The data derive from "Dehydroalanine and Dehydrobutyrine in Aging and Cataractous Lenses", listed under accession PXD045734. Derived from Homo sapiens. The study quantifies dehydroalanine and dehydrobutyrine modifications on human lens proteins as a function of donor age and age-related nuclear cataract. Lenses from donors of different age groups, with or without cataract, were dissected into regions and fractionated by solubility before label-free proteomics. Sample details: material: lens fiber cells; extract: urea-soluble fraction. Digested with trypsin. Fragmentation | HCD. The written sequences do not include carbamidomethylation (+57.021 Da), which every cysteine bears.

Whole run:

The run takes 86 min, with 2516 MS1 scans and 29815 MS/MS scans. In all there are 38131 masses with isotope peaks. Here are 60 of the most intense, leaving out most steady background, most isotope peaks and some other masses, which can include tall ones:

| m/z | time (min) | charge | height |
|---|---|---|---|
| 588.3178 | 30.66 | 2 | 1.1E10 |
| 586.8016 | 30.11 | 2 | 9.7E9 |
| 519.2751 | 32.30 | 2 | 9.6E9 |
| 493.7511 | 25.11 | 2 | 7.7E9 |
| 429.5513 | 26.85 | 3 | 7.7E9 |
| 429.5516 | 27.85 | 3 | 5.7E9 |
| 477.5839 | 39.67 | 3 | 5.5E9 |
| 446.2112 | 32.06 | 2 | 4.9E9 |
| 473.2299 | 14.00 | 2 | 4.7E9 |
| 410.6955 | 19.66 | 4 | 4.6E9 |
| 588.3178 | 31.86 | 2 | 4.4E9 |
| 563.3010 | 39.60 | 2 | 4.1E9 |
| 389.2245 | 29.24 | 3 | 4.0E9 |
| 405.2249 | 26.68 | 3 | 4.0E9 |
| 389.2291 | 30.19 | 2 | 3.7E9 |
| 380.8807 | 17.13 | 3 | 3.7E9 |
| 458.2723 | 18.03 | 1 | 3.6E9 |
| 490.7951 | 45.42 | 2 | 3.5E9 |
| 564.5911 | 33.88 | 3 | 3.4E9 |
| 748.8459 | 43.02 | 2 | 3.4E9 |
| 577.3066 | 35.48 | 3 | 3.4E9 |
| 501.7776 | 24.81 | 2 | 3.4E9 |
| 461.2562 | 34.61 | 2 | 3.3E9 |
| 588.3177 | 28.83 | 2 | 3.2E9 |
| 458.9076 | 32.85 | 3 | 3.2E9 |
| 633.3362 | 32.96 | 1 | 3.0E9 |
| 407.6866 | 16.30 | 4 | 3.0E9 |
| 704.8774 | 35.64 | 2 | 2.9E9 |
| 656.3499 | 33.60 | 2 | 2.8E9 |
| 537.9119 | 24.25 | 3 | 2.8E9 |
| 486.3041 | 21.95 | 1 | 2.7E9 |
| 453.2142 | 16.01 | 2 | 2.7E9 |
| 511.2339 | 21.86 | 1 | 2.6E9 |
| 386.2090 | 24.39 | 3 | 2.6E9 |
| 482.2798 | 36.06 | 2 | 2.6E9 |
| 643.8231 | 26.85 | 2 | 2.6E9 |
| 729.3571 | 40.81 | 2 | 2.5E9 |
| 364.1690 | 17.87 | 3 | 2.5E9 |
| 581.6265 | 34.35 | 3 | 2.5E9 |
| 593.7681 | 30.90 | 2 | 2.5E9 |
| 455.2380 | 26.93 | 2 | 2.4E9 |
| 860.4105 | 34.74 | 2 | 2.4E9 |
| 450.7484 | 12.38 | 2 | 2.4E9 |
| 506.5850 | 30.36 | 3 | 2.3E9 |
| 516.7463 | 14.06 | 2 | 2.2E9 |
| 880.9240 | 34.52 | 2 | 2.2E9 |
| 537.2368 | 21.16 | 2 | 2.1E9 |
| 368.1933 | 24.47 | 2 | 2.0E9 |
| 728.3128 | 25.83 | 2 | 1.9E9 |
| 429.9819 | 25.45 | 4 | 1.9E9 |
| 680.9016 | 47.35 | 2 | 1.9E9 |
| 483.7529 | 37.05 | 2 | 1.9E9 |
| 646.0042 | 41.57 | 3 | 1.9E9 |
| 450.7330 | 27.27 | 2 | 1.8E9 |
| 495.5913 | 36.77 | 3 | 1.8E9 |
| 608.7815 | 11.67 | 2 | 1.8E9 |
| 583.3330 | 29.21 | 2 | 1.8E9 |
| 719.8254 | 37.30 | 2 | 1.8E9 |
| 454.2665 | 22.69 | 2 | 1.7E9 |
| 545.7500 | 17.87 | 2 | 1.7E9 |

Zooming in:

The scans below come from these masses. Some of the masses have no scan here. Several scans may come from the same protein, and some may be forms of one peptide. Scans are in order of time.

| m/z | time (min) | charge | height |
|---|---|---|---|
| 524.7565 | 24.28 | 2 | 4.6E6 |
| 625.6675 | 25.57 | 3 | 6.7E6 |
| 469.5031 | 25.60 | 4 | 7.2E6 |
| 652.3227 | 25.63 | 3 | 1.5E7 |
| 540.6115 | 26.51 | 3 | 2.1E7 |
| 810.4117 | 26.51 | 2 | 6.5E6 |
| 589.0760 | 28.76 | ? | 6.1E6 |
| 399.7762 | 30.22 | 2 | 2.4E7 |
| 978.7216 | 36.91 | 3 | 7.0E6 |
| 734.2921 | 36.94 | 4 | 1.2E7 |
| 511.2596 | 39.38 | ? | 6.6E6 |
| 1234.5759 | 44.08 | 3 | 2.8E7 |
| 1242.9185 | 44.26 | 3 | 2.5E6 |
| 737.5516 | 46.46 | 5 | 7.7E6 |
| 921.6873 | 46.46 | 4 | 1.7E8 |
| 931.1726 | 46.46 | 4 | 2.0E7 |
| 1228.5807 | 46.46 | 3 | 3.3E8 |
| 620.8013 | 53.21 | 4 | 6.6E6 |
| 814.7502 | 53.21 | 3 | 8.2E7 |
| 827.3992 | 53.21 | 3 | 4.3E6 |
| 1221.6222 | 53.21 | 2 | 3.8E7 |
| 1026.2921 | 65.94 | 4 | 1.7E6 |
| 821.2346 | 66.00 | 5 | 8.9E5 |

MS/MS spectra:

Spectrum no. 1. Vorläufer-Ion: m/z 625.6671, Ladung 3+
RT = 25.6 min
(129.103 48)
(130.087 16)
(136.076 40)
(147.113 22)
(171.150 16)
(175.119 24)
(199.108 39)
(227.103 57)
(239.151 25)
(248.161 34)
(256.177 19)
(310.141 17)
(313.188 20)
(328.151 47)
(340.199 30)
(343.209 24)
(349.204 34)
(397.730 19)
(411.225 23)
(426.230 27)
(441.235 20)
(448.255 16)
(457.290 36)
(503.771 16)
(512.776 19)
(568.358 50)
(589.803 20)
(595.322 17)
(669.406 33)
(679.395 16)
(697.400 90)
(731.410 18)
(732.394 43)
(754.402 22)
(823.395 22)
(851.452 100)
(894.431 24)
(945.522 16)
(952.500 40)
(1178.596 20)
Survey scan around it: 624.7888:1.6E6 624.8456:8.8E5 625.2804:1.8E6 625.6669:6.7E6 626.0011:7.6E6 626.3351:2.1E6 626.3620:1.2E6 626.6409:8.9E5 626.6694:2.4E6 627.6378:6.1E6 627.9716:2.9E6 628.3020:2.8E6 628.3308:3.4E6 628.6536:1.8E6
Ions assigned: 129.103 y1-18, 130.087 y1-17, 136.076 Y immonium, 147.113 y1, 199.108 internal TP, 227.103 internal EP, 239.151 b2-17, 248.161 y2, 256.177 b2, 310.141 internal PET-18, 313.188 internal SPK, 328.151 internal PET, 340.199 b6-18^2+, 343.209 b3, 349.204 b6^2+, 397.730 b7^2+, 411.225 y3, 426.230 y7^2+, 441.235 internal PTEL, 503.771 b9-18^2+, 512.776 b9^2+, 568.358 b5, 589.803 y10^2+, 669.406 a6, 679.395 b6-18, 697.400 b6, 754.402 y6, 851.452 y7, 952.500 y8, 1178.596 y10
Top candidate: VRSPKEPETPTELYTK - near certain, 99%

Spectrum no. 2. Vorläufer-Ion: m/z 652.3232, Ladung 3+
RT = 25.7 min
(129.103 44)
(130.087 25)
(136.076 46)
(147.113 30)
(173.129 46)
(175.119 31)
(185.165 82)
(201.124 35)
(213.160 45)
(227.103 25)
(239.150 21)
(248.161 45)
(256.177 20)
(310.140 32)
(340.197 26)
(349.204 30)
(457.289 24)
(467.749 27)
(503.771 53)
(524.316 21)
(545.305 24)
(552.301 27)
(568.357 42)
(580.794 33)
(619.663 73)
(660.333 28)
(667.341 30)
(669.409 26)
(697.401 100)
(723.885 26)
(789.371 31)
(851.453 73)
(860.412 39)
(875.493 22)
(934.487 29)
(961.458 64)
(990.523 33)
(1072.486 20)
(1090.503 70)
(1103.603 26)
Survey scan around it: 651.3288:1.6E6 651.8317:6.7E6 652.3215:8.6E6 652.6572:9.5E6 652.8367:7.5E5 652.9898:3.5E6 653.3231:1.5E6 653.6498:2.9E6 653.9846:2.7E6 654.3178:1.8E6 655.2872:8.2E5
Against scan 1, the neutral mass is about 79.97 Da heavier. Shared peaks include that scan's b2, b5, b6, b6^2+, y1, y2 and y7.
Ions assigned: 129.103 y1-18, 130.087 y1-17, 136.076 Y immonium, 147.113 y1, 227.103 internal EP, 239.150 b2-17, 248.161 y2, 256.177 b2, 340.197 b6-18^2+, 349.204 b6^2+, 467.749 y8-98^2+, 503.771 b9-98^2+, 552.301 b10-98^2+, 568.357 b5, 580.794 y10-98^2+, 619.663 precursor-98^3+, 667.341 b12-98^2+, 669.409 a6, 697.401 b6, 723.885 b13-98^2+, 851.453 y7, 934.487 y8-98
Top candidate: VRSPKEPET(+79.97)PTELYTK - near certain, 99%

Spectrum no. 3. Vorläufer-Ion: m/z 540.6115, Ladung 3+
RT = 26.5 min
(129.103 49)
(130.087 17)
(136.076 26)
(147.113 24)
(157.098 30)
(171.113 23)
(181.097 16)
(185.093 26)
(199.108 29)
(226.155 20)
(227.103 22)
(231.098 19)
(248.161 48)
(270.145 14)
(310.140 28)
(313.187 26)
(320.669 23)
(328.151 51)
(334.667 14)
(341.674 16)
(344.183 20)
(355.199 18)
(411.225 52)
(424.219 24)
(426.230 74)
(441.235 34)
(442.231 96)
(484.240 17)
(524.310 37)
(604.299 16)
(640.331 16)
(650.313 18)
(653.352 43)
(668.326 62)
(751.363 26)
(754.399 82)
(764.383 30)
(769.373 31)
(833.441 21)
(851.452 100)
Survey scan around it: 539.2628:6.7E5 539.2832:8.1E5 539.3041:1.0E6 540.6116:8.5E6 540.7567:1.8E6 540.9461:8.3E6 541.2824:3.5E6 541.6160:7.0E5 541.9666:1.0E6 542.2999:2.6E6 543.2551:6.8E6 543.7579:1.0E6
Relative to scan 1, this peptide measures about 255.17 Da lighter. The peaks in common include that scan's y1, y2, y3, y6, y7 and y7^2+. Shifted by that mass, divided by the ion's charge: scan 1's b5 to 313.187 (b3 here), b6 to 442.231 (b4 here), b7^2+ to 270.145 (b5^2+ here).
Ions assigned: 129.103 y1-18, 130.087 y1-17, 136.076 Y immonium, 147.113 y1, 157.098 b3^2+, 171.113 internal TP-28, 181.097 internal TP-18, 185.093 b2, 199.108 internal TP, 226.155 internal PK, 227.103 internal EP, 231.098 internal ET, 248.161 y2, 270.145 b5^2+, 310.140 internal PET-18, 313.187 b3, 328.151 internal PET, 334.667 b6^2+, 344.183 internal TEL, 355.199 internal PKE, 411.225 y3, 424.219 b4-18, 426.230 y7^2+, 441.235 internal PTEL, 442.231 b4, 484.240 b9^2+, 524.310 y4, 604.299 internal PTELY, 640.331 a6, 650.313 b6-18, 653.352 y5, 668.326 b6, 751.363 b7-18, 754.399 y6, 769.373 b7, 833.441 y7-18, 851.452 y7
Top candidate: SPKEPETPTELYTK - near certain, 99%

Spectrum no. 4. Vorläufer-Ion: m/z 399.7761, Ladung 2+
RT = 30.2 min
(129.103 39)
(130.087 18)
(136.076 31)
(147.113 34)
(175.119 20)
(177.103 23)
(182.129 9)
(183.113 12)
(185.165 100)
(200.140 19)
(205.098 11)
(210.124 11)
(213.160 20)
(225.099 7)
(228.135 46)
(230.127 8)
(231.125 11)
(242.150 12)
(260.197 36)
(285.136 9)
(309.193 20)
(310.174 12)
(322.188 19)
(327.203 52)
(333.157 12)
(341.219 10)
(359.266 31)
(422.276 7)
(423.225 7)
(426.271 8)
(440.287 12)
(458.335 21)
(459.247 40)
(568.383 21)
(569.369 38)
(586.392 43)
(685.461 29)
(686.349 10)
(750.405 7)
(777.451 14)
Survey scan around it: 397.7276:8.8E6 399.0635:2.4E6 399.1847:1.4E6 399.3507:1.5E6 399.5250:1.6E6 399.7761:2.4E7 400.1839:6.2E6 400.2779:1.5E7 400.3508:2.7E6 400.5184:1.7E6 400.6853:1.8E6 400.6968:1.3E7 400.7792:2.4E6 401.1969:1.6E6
Ions assigned: 129.103 y1-18, 130.087 y1-17, 147.113 y1, 185.165 a2, 200.140 internal VQ-28, 213.160 b2, 228.135 internal VQ, 260.197 y2, 327.203 internal VQV, 341.219 b3, 359.266 y3, 422.276 b4-18, 426.271 internal VQVV, 440.287 b4, 458.335 y4, 569.369 y5-17, 586.392 y5, 685.461 y6
Top candidate: LVQVVLK - near certain, 99%

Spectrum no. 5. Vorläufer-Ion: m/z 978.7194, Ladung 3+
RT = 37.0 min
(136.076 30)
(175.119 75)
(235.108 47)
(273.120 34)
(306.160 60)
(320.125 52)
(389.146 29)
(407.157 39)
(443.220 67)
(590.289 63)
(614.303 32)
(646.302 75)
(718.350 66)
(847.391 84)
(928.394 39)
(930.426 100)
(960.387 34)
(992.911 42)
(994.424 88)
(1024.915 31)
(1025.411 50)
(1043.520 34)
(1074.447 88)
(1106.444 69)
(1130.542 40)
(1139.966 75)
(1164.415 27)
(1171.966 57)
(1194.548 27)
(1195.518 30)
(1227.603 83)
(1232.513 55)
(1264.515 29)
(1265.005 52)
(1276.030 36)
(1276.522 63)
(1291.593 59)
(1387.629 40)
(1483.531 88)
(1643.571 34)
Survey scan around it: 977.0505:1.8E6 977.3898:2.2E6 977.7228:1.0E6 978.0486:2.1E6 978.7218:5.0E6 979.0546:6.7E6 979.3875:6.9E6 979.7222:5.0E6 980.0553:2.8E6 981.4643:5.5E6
Ions assigned: 136.076 Y immonium, 175.119 y1, 235.108 internal FS, 273.120 internal SGQ, 306.160 y2, 320.125 b3, 389.146 b4-18, 407.157 b4, 443.220 y3, 590.289 y4, 614.303 y10-64^2+, 646.302 y10^2+, 718.350 y5, 847.391 y6, 930.426 y7-64, 992.911 y16-64^2+, 994.424 y7, 1024.915 y16^2+, 1025.411 y16^2+ 13C, 1074.447 y17-64^2+, 1106.444 y17^2+, 1130.542 y9-64, 1139.966 y18-64^2+, 1171.966 y18^2+, 1194.548 y9, 1227.603 y10-64, 1232.513 y20-64^2+, 1264.515 y20^2+, 1291.593 y10, 1387.629 y11-64, 1483.531 b13, 1643.571 b14
Top candidate: GDFSGQMYETTEDCPSIM(+15.99)EQFHMR with a sodium ion in place of a proton (+21.982 Da) (unlocalised) - very likely, 90%

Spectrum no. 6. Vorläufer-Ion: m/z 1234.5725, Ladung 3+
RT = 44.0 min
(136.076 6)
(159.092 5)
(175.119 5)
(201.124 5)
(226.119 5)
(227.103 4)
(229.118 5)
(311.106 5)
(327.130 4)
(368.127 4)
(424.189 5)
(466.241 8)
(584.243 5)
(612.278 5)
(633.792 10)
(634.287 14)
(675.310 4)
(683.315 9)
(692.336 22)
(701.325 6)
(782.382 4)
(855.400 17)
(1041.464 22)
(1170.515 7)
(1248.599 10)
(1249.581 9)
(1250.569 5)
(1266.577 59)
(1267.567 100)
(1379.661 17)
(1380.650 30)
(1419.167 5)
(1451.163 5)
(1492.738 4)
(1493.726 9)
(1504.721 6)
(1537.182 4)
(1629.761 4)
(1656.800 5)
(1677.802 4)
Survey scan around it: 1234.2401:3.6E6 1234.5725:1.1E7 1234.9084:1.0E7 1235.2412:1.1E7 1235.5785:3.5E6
Ions assigned: 136.076 Y immonium, 159.092 W immonium, 175.119 y1, 201.124 a2, 227.103 internal PQ(+0.98), 229.118 b2, 311.106 internal YM(+15.99), 368.127 internal GYM(+15.99), 424.189 internal M(+15.99)YI, 466.241 y3, 612.278 b6-18, 634.287 y10^2+, 675.310 y5-17, 683.315 b7-18, 692.336 y5, 701.325 b7, 782.382 b8-18, 855.400 y6, 1041.464 y8, 1170.515 y9, 1248.599 b11, 1267.567 y10, 1380.650 y11, 1419.167 y23-64^2+, 1451.163 y23^2+, 1493.726 y12, 1656.800 y13, 1677.802 b15
Top candidate: VEGGTWAVYERPNFAGYM(+15.99)YILPQ(+0.98)GEYPEYQR as its M+1 isotope - very likely, 85%

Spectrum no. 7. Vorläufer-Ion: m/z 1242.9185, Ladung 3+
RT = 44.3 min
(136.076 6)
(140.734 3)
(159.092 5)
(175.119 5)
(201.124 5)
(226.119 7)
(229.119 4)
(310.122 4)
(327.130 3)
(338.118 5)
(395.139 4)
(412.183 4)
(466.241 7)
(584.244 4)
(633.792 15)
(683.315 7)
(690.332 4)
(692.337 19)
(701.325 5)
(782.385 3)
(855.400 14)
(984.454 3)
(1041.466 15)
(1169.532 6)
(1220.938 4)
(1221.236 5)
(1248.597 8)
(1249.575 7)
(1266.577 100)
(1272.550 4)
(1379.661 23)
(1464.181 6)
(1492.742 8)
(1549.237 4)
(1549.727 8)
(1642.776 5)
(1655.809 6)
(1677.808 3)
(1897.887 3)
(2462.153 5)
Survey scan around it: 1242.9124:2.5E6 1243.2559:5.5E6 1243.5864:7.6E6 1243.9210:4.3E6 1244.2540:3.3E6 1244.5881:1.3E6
Ions assigned: -
Top candidate: no peptide assigned

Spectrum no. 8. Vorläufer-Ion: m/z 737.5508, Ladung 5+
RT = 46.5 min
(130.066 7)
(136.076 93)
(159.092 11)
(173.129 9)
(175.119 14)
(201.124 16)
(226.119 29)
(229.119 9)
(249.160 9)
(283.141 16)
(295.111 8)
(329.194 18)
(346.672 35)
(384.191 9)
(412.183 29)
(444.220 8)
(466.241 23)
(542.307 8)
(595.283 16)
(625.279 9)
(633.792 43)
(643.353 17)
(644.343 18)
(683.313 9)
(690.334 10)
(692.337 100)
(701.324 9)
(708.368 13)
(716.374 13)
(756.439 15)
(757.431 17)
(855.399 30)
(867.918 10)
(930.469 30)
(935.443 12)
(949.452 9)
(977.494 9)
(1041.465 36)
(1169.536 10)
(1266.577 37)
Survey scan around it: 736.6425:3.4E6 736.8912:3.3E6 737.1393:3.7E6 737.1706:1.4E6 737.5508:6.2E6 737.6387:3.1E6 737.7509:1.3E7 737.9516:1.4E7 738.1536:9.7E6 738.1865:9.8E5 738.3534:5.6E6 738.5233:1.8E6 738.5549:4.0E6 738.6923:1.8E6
Ions assigned: 136.076 Y immonium, 159.092 W immonium, 175.119 y1, 201.124 a2, 226.119 internal PQ, 229.119 b2, 283.141 internal PQG, 295.111 internal YM, 346.672 y5^2+, 412.183 internal PQGE, 466.241 y3, 595.283 y4, 625.279 y10-17^2+, 633.792 y10^2+, 683.313 b7-18, 690.334 y11^2+, 692.337 y5, 701.324 b7, 855.399 y6, 867.918 b16^2+, 949.452 b17^2+, 1041.465 y8, 1266.577 y10
Top candidate: VEGGTWAVYERPNFAGYMYILPQGEYPEYQR - very likely, 90%
Probable second peptide in the scan: YRIPADVDPLTITSSLSSDGVLTVNGPR [z=4] - 329.194 y3, 542.307 y5, 643.353 y6, 716.374 b6, 756.439 y7, 930.469 b8

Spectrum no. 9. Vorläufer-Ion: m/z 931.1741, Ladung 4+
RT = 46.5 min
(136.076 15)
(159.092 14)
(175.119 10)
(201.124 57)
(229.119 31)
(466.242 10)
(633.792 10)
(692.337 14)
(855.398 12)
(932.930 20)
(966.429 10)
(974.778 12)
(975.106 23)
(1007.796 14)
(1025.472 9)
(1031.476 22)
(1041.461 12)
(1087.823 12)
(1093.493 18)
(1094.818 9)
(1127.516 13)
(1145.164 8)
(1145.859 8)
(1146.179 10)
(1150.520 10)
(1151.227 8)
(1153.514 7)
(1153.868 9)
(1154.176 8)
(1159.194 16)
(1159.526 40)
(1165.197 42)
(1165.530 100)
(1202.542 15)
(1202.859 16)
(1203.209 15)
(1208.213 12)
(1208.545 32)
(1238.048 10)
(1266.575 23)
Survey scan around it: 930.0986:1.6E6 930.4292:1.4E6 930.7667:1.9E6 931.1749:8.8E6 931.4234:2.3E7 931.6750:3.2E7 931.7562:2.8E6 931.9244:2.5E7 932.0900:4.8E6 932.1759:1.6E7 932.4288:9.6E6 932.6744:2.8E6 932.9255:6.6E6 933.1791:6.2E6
Ions assigned: 136.076 Y immonium, 159.092 W immonium, 175.119 y1, 201.124 a2, 229.119 b2, 466.242 y3, 633.792 y10^2+, 692.337 y5, 855.398 y6, 966.429 y7-18, 974.778 y23^3+, 975.106 y23^3+ 13C, 1007.796 y24^3+, 1031.476 y25^3+, 1041.461 y8, 1093.493 y26^3+, 1146.179 y28^3+, 1165.197 y29^3+, 1165.530 y29^3+ 13C, 1208.213 y30^3+, 1208.545 y30^3+ 13C, 1266.575 y10
Top candidate: VEGGTWAVYERPNFAGYMYILPQGEYPEYQR + a calcium ion in place of two protons (+37.947 Da) (site open) - toss-up, 40%

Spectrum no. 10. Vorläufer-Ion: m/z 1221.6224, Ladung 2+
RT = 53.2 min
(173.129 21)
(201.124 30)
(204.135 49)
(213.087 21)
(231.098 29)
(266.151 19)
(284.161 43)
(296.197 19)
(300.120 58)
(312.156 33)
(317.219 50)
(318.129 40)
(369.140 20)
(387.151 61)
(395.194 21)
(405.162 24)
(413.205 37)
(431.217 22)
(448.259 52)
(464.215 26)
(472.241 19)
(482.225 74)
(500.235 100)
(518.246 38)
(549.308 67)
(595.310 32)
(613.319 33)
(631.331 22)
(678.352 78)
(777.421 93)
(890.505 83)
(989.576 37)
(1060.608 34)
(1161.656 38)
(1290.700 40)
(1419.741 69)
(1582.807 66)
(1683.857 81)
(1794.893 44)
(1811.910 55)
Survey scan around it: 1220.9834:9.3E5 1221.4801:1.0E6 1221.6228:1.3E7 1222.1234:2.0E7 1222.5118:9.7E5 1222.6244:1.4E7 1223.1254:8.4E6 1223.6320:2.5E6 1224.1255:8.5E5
Ions assigned: 173.129 a2, 201.124 b2, 204.135 y2, 213.087 internal TE-18, 231.098 internal TE, 284.161 b3-18, 300.120 internal STE-18, 317.219 y3, 318.129 internal STE, 405.162 internal STES, 413.205 b4-18, 431.217 b4, 448.259 y4, 500.235 b5-18, 518.246 b5, 549.308 y5, 613.319 b6-18, 631.331 b6, 678.352 y6, 777.421 y7, 890.505 y8, 989.576 y9, 1060.608 y10, 1161.656 y11, 1290.700 y12, 1419.741 y13, 1582.807 y14, 1683.857 y15, 1794.893 y16-17, 1811.910 y16
Top candidate: ISTESIQTYEETAVIVETMIGK - near certain, 99%

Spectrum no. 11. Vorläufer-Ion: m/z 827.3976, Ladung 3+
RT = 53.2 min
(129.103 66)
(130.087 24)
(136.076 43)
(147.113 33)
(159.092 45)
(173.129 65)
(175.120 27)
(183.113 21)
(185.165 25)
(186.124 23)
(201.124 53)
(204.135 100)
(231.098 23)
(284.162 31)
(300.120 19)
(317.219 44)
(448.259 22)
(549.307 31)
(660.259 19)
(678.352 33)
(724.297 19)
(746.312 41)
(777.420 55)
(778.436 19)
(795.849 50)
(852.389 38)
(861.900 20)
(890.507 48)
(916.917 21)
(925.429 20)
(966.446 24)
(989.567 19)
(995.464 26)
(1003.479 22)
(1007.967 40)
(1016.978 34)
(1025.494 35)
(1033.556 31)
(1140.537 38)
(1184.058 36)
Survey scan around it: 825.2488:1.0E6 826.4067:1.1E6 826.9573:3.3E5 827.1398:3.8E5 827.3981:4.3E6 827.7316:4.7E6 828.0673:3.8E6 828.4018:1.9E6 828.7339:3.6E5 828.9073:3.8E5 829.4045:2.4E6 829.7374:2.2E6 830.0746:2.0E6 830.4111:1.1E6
Relative to scan 10, the neutral mass is about 37.94 Da heavier. Shared peaks include scan 10's y2, y3, y4, y5, y6, y7, y8 and y9.
Ions assigned: 129.103 y1-18, 130.087 y1-17, 136.076 Y immonium, 147.113 y1, 173.129 a2, 183.113 b2-18, 186.124 y2-18, 201.124 b2, 204.135 y2, 231.098 internal TE, 284.162 b3-18, 317.219 y3, 448.259 y4, 549.307 y5, 678.352 y6, 777.420 y7, 890.507 y8, 916.917 y16-17^2+, 925.429 y16^2+, 989.567 y9, 1016.978 y18-17^2+, 1025.494 y18^2+, 1140.537 y20^2+, 1184.058 y21^2+
Top candidate: ISTESIQTYEETAVIVETMIGK + a calcium ion in place of two protons (+37.947 Da) (site open) - very likely, 90%

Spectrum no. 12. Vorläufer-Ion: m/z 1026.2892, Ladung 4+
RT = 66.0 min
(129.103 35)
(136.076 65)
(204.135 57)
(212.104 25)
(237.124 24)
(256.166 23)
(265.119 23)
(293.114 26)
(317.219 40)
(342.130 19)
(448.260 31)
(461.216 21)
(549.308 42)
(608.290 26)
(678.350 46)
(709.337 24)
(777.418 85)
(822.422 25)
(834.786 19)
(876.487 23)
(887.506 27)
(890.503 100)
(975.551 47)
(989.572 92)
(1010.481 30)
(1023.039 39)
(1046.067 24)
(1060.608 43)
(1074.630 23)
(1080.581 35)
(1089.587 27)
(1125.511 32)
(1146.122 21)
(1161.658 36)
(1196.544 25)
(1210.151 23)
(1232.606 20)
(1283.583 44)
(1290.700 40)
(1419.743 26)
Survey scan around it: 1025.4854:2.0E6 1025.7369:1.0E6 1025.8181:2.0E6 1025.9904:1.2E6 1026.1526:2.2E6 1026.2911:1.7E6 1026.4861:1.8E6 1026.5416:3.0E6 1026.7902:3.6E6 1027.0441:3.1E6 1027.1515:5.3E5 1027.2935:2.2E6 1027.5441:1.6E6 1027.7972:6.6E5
Compared with scan 10, this peptide measures about 1659.90 Da heavier. Recurring here: that scan's y5, y6, y7, y8, y9, y10, y11 and y13.
Ions assigned: 129.103 y1-18, 136.076 Y immonium, 204.135 y2, 237.124 internal TY-28, 256.166 b3, 265.119 internal TY, 293.114 internal YE, 317.219 y3, 448.260 y4, 549.308 y5, 678.350 y6, 777.418 y7, 876.487 b8, 887.506 b16^2+, 890.503 y8, 975.551 b9, 989.572 y9, 1046.067 b19^2+, 1060.608 y10, 1074.630 b10, 1080.581 b20-18^2+, 1089.587 b20^2+, 1146.122 b21^2+, 1161.658 y11, 1210.151 b22^2+, 1290.700 b12, 1419.743 y13
Top candidate: ALAYKTVEVVESIEKISTESIQTYEETAVIVETMIGK - near certain, 99%
Probable second peptide in the scan: YRLPSNVDQSALSCSLSADGMLTFCGPK [z=3] - 461.216 y4, 608.290 y5, 709.337 y6, 822.422 y7, 1010.481 y9, 1125.511 y10, 1196.544 y11, 1283.583 y12

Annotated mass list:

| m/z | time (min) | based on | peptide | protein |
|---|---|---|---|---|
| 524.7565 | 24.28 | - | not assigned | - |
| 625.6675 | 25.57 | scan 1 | VRSPKEPETPTELYTK | BFSP1 |
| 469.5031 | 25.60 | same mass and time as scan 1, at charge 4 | VRSPKEPETPTELYTK | BFSP1 |
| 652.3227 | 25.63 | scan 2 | VRSPKEPET(+79.97)PTELYTK | BFSP1 |
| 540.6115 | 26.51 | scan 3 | SPKEPETPTELYTK | BFSP1 |
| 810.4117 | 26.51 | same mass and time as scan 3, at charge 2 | SPKEPETPTELYTK | BFSP1 |
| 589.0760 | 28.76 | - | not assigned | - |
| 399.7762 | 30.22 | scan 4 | LVQVVLK | BFSP1 |
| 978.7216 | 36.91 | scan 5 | GDFSGQMYETTEDCPSIM(+15.99)EQFHMR + a sodium ion in place of a proton (+21.982 Da) (site open) | CRYGS |
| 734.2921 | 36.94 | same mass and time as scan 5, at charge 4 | GDFSGQMYETTEDCPSIM(+15.99)EQFHMR, carrying a sodium ion in place of a proton (+21.982 Da) at an undetermined site | CRYGS |
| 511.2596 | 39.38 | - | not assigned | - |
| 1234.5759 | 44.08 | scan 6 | VEGGTWAVYERPNFAGYM(+15.99)YILPQ(+0.98)GEYPEYQR as its M+1 isotope | CRYGS |
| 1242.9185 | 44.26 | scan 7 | not assigned | - |
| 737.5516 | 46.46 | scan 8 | VEGGTWAVYERPNFAGYMYILPQGEYPEYQR | CRYGS |
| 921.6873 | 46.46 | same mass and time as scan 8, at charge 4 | VEGGTWAVYERPNFAGYMYILPQGEYPEYQR | CRYGS |
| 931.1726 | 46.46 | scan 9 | VEGGTWAVYERPNFAGYMYILPQGEYPEYQR with a calcium ion in place of two protons (+37.947 Da); the site is not settled (only a guess) | CRYGS, if the peptide is right |
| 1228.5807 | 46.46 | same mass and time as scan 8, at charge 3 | VEGGTWAVYERPNFAGYMYILPQGEYPEYQR | CRYGS |
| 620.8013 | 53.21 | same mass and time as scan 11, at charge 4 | ISTESIQTYEETAVIVETMIGK plus a calcium ion in place of two protons (+37.947 Da), site not determined | BFSP1 |
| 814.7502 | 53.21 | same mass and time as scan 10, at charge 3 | ISTESIQTYEETAVIVETMIGK | BFSP1 |
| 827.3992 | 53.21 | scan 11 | ISTESIQTYEETAVIVETMIGK + a calcium ion in place of two protons (+37.947 Da) (site open) | BFSP1 |
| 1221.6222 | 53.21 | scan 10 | ISTESIQTYEETAVIVETMIGK | BFSP1 |
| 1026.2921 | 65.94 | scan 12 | ALAYKTVEVVESIEKISTESIQTYEETAVIVETMIGK | BFSP1 |
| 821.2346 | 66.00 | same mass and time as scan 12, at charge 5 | ALAYKTVEVVESIEKISTESIQTYEETAVIVETMIGK | BFSP1 |

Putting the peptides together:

- Scans 1, 2, 3, 4, 10, 11 and 12: 5 peptides of Filensin (BFSP1, Q12934). These scans cover residues 399-405, 452-467 and 616-652 of its 665 residues.
- Scans 5, 6 and 8: 2 peptides of Gamma-crystallin S (CRYGS, P22914). These scans cover residues 42-72 and 102-125 of its 178 residues. Scan 9 may belong here too.